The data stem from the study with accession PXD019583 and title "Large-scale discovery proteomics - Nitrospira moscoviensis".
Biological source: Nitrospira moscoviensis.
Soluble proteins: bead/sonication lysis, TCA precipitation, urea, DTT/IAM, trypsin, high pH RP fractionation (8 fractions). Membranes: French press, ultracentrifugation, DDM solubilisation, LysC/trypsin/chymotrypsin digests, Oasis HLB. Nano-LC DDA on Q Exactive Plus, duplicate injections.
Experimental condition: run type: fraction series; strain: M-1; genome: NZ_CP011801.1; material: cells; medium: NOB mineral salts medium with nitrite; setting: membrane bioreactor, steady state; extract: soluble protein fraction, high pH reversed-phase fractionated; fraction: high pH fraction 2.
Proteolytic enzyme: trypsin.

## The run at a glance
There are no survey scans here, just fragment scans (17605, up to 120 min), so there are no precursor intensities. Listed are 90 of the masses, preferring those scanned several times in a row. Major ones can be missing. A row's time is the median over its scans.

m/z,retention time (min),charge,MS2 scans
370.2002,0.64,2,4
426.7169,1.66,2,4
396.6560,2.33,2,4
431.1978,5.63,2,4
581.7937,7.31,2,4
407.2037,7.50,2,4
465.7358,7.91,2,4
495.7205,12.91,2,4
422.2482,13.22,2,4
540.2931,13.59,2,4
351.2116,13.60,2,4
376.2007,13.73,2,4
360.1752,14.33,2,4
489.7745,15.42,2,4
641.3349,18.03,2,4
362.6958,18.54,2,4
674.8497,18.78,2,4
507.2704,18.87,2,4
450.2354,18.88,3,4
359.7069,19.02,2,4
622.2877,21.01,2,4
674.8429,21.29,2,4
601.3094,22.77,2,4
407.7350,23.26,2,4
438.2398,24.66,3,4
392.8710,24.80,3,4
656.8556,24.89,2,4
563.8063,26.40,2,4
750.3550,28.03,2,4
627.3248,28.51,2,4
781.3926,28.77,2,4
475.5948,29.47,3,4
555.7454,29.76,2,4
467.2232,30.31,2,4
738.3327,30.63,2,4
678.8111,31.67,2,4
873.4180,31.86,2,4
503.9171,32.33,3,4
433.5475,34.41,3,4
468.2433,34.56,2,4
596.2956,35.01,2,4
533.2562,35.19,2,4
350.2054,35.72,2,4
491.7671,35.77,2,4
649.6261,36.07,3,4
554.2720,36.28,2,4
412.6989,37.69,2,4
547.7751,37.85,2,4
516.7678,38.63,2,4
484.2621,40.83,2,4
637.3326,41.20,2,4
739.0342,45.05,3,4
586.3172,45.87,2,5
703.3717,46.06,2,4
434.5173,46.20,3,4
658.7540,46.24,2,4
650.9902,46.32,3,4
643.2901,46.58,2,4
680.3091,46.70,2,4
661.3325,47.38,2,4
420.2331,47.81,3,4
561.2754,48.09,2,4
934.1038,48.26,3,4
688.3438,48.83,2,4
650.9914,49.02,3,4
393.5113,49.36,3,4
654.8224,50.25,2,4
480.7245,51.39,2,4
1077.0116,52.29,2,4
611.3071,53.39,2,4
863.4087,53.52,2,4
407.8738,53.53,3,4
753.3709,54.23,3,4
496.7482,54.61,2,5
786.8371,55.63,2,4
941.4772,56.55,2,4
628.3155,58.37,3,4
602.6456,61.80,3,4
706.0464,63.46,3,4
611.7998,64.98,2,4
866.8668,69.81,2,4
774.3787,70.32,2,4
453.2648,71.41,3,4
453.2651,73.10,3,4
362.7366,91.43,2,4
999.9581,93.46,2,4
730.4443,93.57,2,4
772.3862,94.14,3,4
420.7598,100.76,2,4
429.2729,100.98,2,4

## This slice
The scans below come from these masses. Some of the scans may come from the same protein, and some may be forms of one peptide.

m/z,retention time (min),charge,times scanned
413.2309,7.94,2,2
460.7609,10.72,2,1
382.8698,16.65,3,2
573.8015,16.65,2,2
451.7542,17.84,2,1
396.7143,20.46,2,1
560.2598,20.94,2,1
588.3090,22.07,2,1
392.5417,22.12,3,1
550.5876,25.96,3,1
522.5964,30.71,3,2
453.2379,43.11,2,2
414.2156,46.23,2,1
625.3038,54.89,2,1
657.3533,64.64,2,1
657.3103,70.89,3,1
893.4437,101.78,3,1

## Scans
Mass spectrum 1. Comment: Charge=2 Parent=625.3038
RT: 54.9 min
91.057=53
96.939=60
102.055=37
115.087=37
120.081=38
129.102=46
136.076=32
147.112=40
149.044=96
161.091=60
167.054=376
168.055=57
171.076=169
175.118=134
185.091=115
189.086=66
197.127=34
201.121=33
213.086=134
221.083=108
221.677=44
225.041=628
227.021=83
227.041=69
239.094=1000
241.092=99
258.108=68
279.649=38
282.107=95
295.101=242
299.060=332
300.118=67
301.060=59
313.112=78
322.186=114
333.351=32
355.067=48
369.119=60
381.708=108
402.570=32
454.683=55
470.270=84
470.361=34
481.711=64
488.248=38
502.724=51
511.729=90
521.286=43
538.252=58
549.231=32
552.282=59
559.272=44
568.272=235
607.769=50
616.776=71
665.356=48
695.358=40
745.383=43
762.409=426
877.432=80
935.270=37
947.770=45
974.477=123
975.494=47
Annotation: 175.12 [y1 +R], 322.19 [y2 +F], 665.36 [y5 +LTE], 762.41 [y6 +P], 381.71 [y6++], 877.43 [y7 +D], 974.48 [y8 +P], 189.09 [b2 +TS], 745.38 [y6-NH3], 171.08 [b2-H2O], 258.11 [b3-H2O], 161.09 [a2], 282.11 [internal SPD-H2O], 300.12 [internal SPD], 102.06 [imm. E], 120.08 [imm. F]
Plausible peptides:
#1 TSSPDPLTEFR | secure, 99%

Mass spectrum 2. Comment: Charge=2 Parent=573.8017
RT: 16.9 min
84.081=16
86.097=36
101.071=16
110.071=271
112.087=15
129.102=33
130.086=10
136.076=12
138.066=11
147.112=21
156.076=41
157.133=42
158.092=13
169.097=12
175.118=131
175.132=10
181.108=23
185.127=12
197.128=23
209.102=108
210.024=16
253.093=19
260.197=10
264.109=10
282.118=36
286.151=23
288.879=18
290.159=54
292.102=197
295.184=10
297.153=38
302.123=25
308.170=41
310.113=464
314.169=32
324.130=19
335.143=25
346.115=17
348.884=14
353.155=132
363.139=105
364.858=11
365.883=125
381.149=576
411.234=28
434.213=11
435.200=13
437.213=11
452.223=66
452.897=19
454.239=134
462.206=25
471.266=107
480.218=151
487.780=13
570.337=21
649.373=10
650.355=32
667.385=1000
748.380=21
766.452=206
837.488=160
Annotation: 175.12 [y1 +R], 471.27 [y4 +PAQ], 570.34 [y5 +V], 667.39 [y6 +P], 766.45 [y7 +V], 837.49 [y8 +A], 487.78 [y9++ +H], 310.11 [b3 +GDH], 381.15 [b4 +A], 480.22 [b5 +V], 158.09 [y1-NH3], 286.15 [y2-NH3], 454.24 [y4-NH3], 650.36 [y6-NH3], 292.10 [b3-H2O], 363.14 [b4-H2O], 462.21 [b5-H2O], 282.12 [a3], 353.16 [a4], 452.22 [a5], 169.10 [internal PA], 181.11 [internal HA-CO], 197.13 [internal VP], 209.10 [internal HA], 253.09 [internal DH], 297.15 [internal PAQ], 308.17 [internal HAV], 324.13 [internal DHA], 101.07 [imm. Q], 110.07 [imm. H], 112.09 [imm. R-NH3]
Plausible peptides:
#1 GDHAVPVPAQR | secure, 99%

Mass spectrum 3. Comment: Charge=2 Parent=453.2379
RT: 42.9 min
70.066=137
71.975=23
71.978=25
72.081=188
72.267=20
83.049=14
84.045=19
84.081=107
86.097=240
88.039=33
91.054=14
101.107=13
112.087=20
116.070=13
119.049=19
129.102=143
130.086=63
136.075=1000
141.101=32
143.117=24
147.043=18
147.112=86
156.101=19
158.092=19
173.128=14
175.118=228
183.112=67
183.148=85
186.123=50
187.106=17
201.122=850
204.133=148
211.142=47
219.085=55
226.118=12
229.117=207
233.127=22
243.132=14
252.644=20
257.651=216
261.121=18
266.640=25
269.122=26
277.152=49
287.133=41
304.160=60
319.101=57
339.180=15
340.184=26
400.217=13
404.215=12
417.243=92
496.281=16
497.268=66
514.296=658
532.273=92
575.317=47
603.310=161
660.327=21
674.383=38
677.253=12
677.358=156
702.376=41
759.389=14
Annotation: 175.12 [y1 +R], 304.16 [y2 +E], 417.24 [y3 +I], 514.30 [y4 +P], 257.65 [y4++], 677.36 [y5 +Y], 339.18 [y5++], 229.12 [b2 +DL], 158.09 [y1-NH3], 287.13 [y2-NH3], 400.22 [y3-NH3], 496.28 [y4-H2O], 497.27 [y4-NH3], 660.33 [y5-NH3], 88.04 [a1], 201.12 [a2], 183.15 [internal PI-CO], 211.14 [internal PI], 233.13 [internal YP-CO], 243.13 [internal IE], 261.12 [internal YP], 277.15 [internal LY], 340.18 [internal PIE], 70.07 [imm. P], 84.05 [imm. E-H2O], 86.10 [imm. L/I], 112.09 [imm. R-NH3], 136.08 [imm. Y]
Plausible peptides:
#1 DLYPIER | secure, 99%

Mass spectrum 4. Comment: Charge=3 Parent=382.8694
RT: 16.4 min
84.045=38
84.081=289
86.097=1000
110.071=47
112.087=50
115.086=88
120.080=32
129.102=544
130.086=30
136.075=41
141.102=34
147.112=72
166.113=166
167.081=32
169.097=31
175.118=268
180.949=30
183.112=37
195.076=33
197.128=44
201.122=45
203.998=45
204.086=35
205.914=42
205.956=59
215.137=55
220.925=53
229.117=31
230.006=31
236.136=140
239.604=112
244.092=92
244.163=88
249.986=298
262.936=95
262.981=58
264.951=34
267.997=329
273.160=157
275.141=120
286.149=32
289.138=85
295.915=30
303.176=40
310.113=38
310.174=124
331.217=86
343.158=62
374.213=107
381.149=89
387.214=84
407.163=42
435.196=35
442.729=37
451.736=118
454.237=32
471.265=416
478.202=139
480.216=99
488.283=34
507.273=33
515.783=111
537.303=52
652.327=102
The same neutral mass as scan 2, in a different charge state and at about the same time. Recurring here: scan 2's b3, b4, b5, y1 and y4.
Annotation: 175.12 [y1 +R], 303.18 [y2 +Q], 374.21 [y3 +A], 471.27 [y4 +P], 236.14 [y4++], 310.11 [b3 +GDH], 381.15 [b4 +A], 480.22 [b5 +V], 289.14 [b6++ +P], 286.15 [y2-NH3], 454.24 [y4-NH3], 84.05 [imm. Q-NH3], 110.07 [imm. H], 112.09 [imm. R-NH3]
Plausible peptides:
#1 GDHAVPVPAQR | secure, 99%

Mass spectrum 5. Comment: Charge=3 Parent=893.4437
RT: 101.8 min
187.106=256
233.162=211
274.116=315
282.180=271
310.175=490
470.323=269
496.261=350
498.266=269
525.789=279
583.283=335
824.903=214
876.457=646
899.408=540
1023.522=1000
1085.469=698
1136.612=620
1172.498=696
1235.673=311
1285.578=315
Annotation: 310.18 [y2 +YK], 496.26 [y3 +W], 583.28 [y4 +S], 899.41 [y7 +GMQ], 1085.47 [y9 +GE], 1172.50 [y10 +S], 1285.58 [y11 +I], 187.11 [b2 +SV], 876.46 [b8], 1023.52 [b9 +F], 1136.61 [b10 +L], 1235.67 [b11 +V], 274.12 [internal SW]
Plausible peptides:
#1 SVNPHLEVFLVSAISGEGMQSWYK | secure, 99%

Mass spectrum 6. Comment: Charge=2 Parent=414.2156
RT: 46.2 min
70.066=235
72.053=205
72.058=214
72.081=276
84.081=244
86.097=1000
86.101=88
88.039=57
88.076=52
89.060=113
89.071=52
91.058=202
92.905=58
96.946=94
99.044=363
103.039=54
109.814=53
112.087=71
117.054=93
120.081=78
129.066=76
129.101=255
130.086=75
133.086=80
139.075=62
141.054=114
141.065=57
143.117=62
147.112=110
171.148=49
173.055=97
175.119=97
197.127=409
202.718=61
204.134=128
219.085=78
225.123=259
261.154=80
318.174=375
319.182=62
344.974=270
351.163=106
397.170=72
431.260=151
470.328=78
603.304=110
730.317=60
Annotation: 147.11 [y1 +K], 204.13 [y2 +G], 261.15 [y3 +G], 318.17 [y4 +G], 431.26 [y5 +L], 603.30 [y7 +GD], 225.12 [b2 +[Gln->pyro-Glu]-QL], 397.17 [b4 +GD], 129.10 [y1-H2O], 130.09 [y1-NH3], 197.13 [a2], 84.08 [imm. K-NH3], 86.10 [imm. L/I], 88.04 [imm. D]
Plausible peptides:
#1 [Gln->pyro-Glu]-QLGDLGGGK | secure, 99%

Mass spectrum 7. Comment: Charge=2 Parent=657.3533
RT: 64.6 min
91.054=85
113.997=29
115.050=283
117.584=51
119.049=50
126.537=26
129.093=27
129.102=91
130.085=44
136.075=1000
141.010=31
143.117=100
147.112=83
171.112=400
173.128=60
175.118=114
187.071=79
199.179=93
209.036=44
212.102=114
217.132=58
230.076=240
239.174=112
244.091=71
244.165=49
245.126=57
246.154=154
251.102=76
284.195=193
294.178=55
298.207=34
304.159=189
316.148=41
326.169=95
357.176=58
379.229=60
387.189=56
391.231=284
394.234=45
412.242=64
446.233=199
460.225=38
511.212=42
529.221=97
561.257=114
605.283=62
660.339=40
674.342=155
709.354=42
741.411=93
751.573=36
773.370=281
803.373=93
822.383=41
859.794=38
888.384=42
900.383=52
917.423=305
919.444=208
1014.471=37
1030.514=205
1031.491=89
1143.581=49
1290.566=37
Annotation: 175.12 [y1 +R], 246.15 [y2 +A], 446.23 [y4 +AE], 561.26 [y5 +D], 674.34 [y6 +I], 803.37 [y7 +E], 917.42 [y8 +N], 1030.51 [y9 +L], 1143.58 [y10 +L], 171.11 [b2 +VA], 284.20 [b3 +L], 143.12 [a2], 357.18 [internal LNE]
Plausible peptides:
#1 VALLNEIDAEAR | secure, 99%

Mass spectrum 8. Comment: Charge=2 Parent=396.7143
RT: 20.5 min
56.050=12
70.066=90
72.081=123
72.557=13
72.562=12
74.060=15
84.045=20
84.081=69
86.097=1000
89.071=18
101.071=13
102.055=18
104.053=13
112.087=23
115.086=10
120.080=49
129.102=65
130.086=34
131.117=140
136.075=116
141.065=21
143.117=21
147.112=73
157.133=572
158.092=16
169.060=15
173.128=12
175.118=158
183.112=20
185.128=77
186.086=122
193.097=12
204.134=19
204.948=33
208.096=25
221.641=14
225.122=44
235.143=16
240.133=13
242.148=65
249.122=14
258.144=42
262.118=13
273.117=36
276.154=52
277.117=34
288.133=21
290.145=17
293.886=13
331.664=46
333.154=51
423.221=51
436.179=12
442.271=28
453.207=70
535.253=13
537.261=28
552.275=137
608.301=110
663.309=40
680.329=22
Annotation: 147.11 [y1 +K], 276.15 [y2 +E], 423.22 [y3 +F], 537.26 [y4 +N], 608.30 [y5 +A], 185.13 [b2 +AI], 129.10 [y1-H2O], 130.09 [y1-NH3], 258.14 [y2-H2O], 157.13 [a2], 158.09 [internal AN-CO], 186.09 [internal AN], 249.12 [internal FE-CO], 262.12 [internal NF], 277.12 [internal FE], 333.15 [internal ANF], 84.05 [imm. E-H2O], 84.08 [imm. K-NH3], 86.10 [imm. L/I], 102.06 [imm. E], 120.08 [imm. F]
Plausible peptides:
#1 AIANFEK | secure, 98%

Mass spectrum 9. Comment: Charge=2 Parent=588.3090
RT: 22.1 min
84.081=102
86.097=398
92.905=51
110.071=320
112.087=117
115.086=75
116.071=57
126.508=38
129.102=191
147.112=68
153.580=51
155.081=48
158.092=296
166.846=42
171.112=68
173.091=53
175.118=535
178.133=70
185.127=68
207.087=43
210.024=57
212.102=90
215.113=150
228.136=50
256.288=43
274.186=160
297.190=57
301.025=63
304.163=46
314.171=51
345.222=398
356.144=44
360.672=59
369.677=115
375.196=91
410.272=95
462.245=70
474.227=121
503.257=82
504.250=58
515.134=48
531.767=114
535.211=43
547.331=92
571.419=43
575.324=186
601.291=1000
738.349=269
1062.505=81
Annotation: 175.12 [y1 +R], 304.16 [y2 +E], 375.20 [y3 +A], 601.29 [y5 +PE], 738.35 [y6 +H], 369.68 [y6++], 503.26 [y9++ +GPL], 531.77 [y10++ +G], 171.11 [b2 +LG], 228.14 [b3 +G], 575.32 [b6 +PLH], 158.09 [y1-NH3], 360.67 [y6-H2O++], 547.33 [a6], 155.08 [internal GP], 212.10 [internal GGP], 86.10 [imm. L/I], 110.07 [imm. H], 112.09 [imm. R-NH3]
Plausible peptides:
#1 LGGPLHPEAER | secure, 99%

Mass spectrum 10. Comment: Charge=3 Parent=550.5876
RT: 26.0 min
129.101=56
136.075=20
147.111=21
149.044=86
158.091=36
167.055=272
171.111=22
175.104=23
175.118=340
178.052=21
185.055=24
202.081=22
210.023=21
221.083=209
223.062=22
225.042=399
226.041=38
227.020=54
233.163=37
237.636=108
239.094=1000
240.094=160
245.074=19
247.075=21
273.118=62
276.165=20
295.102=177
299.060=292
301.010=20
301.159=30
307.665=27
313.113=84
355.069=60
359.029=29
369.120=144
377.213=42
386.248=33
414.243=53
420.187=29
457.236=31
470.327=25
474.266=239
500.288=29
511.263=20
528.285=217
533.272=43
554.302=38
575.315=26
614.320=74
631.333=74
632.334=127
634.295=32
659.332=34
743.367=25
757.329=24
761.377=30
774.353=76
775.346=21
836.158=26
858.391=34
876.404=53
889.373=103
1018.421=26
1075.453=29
Annotation: 175.12 [y1 +R], 276.17 [y2 +T], 377.21 [y3 +T], 474.27 [y4 +P], 237.64 [y4++], 575.32 [y5 +T], 632.33 [y6 +G], 761.38 [y7 +E], 876.40 [y8 +D], 301.16 [b3 +RGS], 414.24 [b4 +L], 528.29 [b5 +N], 659.33 [b6 +M], 774.35 [b7 +D], 889.37 [b8 +D], 1018.42 [b9 +E], 1075.45 [b10 +G], 158.09 [y1-NH3], 457.24 [y4-NH3], 614.32 [y6-H2O], 307.67 [y6-H2O++], 743.37 [y7-H2O], 858.39 [y8-H2O], 511.26 [b5-NH3], 757.33 [b7-NH3], 386.25 [a4], 500.29 [a5], 631.33 [a6]
Plausible peptides:
#1 RGSLNMDDEGTPTTR | secure, 99%

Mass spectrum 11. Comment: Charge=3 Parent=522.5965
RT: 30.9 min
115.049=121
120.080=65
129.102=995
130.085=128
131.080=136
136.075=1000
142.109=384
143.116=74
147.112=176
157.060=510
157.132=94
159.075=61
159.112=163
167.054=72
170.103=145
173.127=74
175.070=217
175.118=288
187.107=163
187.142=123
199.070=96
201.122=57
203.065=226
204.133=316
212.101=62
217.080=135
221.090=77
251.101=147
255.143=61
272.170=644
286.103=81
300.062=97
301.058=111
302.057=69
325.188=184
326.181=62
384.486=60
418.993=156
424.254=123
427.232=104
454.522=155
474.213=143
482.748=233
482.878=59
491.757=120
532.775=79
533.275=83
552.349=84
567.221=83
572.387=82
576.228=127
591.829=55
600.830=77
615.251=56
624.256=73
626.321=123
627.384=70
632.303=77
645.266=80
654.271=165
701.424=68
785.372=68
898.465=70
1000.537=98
Annotation: 175.12 [y1 +R], 572.39 [y5], 701.42 [y6 +E], 532.78 [y9++ +SM[Oxidation]E], 187.11 [b2 +VS], 1000.54 [y9-CH4SO], 159.11 [a2], 533.28 [y9++ M+1]
Plausible peptides:
#1 VSESVSM[Oxidation]EEGIVKR | probable, 90%

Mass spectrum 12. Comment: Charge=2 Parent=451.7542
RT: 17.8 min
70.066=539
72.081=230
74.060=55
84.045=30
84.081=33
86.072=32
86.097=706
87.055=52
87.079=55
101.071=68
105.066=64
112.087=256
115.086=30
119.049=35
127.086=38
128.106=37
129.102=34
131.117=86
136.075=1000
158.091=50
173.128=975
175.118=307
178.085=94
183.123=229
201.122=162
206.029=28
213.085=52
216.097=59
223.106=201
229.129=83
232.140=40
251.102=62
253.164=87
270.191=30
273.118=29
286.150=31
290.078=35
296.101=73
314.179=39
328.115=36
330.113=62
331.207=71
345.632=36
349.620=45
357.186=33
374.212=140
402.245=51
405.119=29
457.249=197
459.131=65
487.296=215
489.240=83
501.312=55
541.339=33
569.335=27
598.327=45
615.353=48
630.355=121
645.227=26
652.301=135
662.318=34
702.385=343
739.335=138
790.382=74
Annotation: 175.12 [y1 +R], 331.21 [y3 +GV], 487.30 [y5 +GV], 615.35 [y6 +Q], 702.39 [y7 +S], 201.12 [b2 +SI], 158.09 [y1-NH3], 314.18 [y3-NH3], 598.33 [y6-NH3], 173.13 [a2], 273.12 [internal SQG], 72.08 [imm. V], 84.05 [imm. Q-NH3], 86.10 [imm. L/I], 101.07 [imm. Q], 112.09 [imm. R-NH3]
Plausible peptides:
#1 SISQGVGVR | secure, 99%

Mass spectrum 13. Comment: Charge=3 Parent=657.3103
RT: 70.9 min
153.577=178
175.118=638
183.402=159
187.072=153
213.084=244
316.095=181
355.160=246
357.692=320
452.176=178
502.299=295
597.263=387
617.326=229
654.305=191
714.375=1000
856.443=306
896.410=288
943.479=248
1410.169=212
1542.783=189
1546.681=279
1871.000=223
Annotation: 175.12 [y1 +R], 502.30 [y4 +VLD], 617.33 [y5 +D], 714.38 [y6 +P], 357.69 [y6++], 856.44 [y8 +AA], 943.48 [y9 +S], 597.26 [b5], 896.41 [b8 +IAD], 452.18 [b4-NH3], 187.07 [internal AD], 355.16 [internal PEQ], 654.31 [internal PEQIAD]
Plausible peptides:
#1 QNPEQIADMSAAPDVLDR | probable, 90%

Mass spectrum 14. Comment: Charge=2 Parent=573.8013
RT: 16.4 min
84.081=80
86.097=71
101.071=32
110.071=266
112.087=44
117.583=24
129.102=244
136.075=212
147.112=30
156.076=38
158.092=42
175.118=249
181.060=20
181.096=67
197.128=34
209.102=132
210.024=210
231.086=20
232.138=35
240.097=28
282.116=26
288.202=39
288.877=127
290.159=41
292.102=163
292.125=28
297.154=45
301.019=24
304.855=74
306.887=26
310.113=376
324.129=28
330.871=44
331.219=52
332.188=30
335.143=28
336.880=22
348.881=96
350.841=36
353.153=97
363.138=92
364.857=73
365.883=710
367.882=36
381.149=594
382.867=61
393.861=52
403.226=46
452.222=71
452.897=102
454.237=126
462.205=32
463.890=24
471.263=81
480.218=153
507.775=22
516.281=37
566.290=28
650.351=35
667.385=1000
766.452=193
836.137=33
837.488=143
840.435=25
Same precursor as scan 2 and at about the same time. The peaks in common include that scan's b3, b4, b5, y1, y4, y6, y7 and y8.
Annotation: 175.12 [y1 +R], 471.26 [y4 +PAQ], 667.39 [y6 +PV], 766.45 [y7 +V], 837.49 [y8 +A], 310.11 [b3 +GDH], 381.15 [b4 +A], 480.22 [b5 +V], 158.09 [y1-NH3], 454.24 [y4-NH3], 292.10 [b3-H2O], 363.14 [b4-H2O], 462.21 [b5-H2O], 282.12 [a3], 353.15 [a4], 452.22 [a5], 197.13 [internal VP], 209.10 [internal HA], 297.15 [internal PAQ], 324.13 [internal DHA], 101.07 [imm. Q], 110.07 [imm. H], 112.09 [imm. R-NH3]
Plausible peptides:
#1 GDHAVPVPAQR | secure, 99%

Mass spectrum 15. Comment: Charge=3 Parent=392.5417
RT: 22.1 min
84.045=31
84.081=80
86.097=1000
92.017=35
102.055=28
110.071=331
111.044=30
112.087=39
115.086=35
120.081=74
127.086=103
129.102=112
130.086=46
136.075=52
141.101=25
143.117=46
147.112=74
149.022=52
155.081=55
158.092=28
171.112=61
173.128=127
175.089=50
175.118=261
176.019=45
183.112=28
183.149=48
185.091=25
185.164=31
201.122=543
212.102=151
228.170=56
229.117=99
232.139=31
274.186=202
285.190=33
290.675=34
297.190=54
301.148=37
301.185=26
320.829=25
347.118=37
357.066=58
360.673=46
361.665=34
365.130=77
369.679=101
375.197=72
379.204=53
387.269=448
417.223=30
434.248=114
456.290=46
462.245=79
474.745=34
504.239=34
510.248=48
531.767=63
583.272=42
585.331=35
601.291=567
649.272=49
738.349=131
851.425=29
Same neutral mass as scan 9, at another charge and at about the same time. Shared peaks include scan 9's b2, y1, y3, y5, y6, y6++ and y10++.
Annotation: 175.12 [y1 +R], 375.20 [y3 +AE], 504.24 [y4 +E], 601.29 [y5 +P], 301.15 [y5++], 738.35 [y6 +H], 369.68 [y6++], 851.43 [y7 +L], 474.75 [y8++ +P], 531.77 [y10++ +GG], 171.11 [b2 +LG], 158.09 [y1-NH3], 360.67 [y6-H2O++], 143.12 [a2], 127.09 [internal GP-CO], 155.08 [internal GP], 212.10 [internal GGP], 84.05 [imm. E-H2O], 86.10 [imm. L/I], 102.06 [imm. E], 110.07 [imm. H], 112.09 [imm. R-NH3]
Plausible peptides:
#1 LGGPLHPEAER | secure, 99%

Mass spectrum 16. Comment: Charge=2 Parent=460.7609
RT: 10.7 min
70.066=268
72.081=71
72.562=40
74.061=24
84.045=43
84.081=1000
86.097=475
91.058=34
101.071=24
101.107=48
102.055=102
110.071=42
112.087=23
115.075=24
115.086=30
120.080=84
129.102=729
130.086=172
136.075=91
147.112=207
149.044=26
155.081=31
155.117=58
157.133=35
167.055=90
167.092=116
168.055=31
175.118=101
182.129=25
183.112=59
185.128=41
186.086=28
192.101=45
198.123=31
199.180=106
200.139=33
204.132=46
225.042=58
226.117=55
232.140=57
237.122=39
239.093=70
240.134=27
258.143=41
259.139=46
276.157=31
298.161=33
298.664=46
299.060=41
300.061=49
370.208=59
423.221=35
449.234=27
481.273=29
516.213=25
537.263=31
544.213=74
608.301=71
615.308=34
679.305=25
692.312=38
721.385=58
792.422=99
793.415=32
Relative to scan 8, this peptide measures about 128.09 Da heavier. Recurring here: scan 8's y1, y2, y3, y4 and y5.
Annotation: 147.11 [y1 +K], 276.16 [y2 +E], 423.22 [y3 +F], 537.26 [y4 +N], 608.30 [y5 +A], 721.39 [y6 +I], 792.42 [y7 +A], 200.14 [b2 +KA], 129.10 [y1-H2O], 130.09 [y1-NH3], 258.14 [y2-H2O], 182.13 [b2-H2O], 183.11 [b2-NH3], 481.27 [b5-NH3], 101.11 [a1], 370.21 [internal AIAN], 84.05 [imm. E-H2O], 84.08 [imm. K-NH3], 86.10 [imm. L/I], 102.06 [imm. E], 120.08 [imm. F]
Plausible peptides:
#1 KAIANFEK | secure, 99%

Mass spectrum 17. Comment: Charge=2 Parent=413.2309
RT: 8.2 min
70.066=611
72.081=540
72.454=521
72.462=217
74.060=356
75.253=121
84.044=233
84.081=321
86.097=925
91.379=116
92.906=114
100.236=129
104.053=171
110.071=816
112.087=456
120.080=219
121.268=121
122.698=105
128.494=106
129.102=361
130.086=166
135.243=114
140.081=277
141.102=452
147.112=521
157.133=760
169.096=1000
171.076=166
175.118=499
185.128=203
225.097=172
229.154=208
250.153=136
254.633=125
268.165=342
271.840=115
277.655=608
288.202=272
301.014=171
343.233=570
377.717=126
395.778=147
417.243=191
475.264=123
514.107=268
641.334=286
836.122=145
Annotation: 175.12 [y1 +R], 288.20 [y2 +L], 417.24 [y3 +E], 277.66 [y4++ +H], 641.33 [y5 +S], 185.13 [b2 +AL], 157.13 [a2], 84.04 [imm. E-H2O], 86.10 [imm. L/I], 110.07 [imm. H], 112.09 [imm. R-NH3]
Plausible peptides:
#1 ALSHELR | secure, 99%

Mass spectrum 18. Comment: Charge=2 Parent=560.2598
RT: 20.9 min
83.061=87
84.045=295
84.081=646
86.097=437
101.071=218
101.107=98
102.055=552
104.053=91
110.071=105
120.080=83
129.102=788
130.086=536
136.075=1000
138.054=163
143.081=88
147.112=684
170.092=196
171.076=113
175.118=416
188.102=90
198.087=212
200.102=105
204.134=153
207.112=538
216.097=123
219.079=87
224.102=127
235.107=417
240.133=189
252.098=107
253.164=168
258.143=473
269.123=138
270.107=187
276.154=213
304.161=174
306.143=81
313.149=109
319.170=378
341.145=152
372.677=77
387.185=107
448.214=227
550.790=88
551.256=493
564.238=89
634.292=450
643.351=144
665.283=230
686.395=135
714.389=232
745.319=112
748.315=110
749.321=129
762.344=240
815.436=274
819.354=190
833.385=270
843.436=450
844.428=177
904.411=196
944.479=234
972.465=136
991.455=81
Annotation: 175.12 [y1 +R], 319.17 [y3 +GS], 448.21 [y4 +E], 634.29 [y5 +W], 762.34 [y6 +Q], 833.39 [y7 +A], 904.41 [y8 +A], 991.46 [y9 +S], 216.10 [b2 +QS], 745.32 [y6-NH3], 372.68 [y6-H2O++], 198.09 [b2-H2O], 269.12 [b3-H2O], 270.11 [b3-NH3], 341.15 [b4-NH3], 101.07 [a1], 188.10 [a2], 551.26 [parent-H2O++], 84.05 [imm. E-H2O], 102.06 [imm. E]
Plausible peptides:
#1 QSAAQWEGSR | secure, 99%

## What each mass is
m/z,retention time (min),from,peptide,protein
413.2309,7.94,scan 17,ALSHELR,hypB
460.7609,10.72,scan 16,KAIANFEK,BrnT family toxin (A0A0K2G8R8)
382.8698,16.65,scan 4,GDHAVPVPAQR,tldD
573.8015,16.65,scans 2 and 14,GDHAVPVPAQR,tldD
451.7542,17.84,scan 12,SISQGVGVR,tldD
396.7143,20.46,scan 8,AIANFEK,BrnT family toxin (A0A0K2G8R8)
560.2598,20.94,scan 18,QSAAQWEGSR,Uncharacterized protein (A0A0K2G6Z1)
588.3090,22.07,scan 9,LGGPLHPEAER,Uncharacterized protein (A0A0K2G6Z1)
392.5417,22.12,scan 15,LGGPLHPEAER,Uncharacterized protein (A0A0K2G6Z1)
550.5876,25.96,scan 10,RGSLNMDDEGTPTTR,tldD
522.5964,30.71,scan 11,VSESVSM[Oxidation]EEGIVKR,tldD
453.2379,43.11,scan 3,DLYPIER,tldD
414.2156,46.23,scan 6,[Gln->pyro-Glu]-QLGDLGGGK,Uncharacterized protein (A0A0K2G911)
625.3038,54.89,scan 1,TSSPDPLTEFR,Uncharacterized protein (A0A0K2G6Z1)
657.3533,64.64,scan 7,VALLNEIDAEAR,tldD
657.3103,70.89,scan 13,QNPEQIADMSAAPDVLDR,Uncharacterized protein (A0A0K2G911)
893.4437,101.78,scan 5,SVNPHLEVFLVSAISGEGMQSWYK,hypB

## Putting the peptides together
- Scans 1, 9, 15 and 18: 3 peptides of Uncharacterized protein (NITMOv2_0261, A0A0K2G6Z1). These scans cover residues 2-12, 21-30 and 185-195 of its 425 residues.
- Scans 2, 3, 4, 7, 10, 11, 12 and 14: 6 peptides of Putative peptidase (tldD, A0A0K2GAC9). These scans cover residues 58-71, 75-83, 119-129, 134-140, 151-162 and 318-332 of its 494 residues.
- Scans 5 and 17: 2 peptides of Hydrogenase nickel incorporation protein (hypB, A0A088ND36). These scans cover residues 88-94 and 220-243 of its 258 residues.
- Scans 6 and 13: 2 peptides of Uncharacterized protein (NITMOv2_0666, A0A0K2G911). These scans cover residues 70-78 and 143-160 of its 232 residues.
- Scans 8 and 16: 2 peptides of BrnT family toxin (NITMOv2_0932, A0A0K2G8R8). These scans cover residues 20-27 of its 108 residues.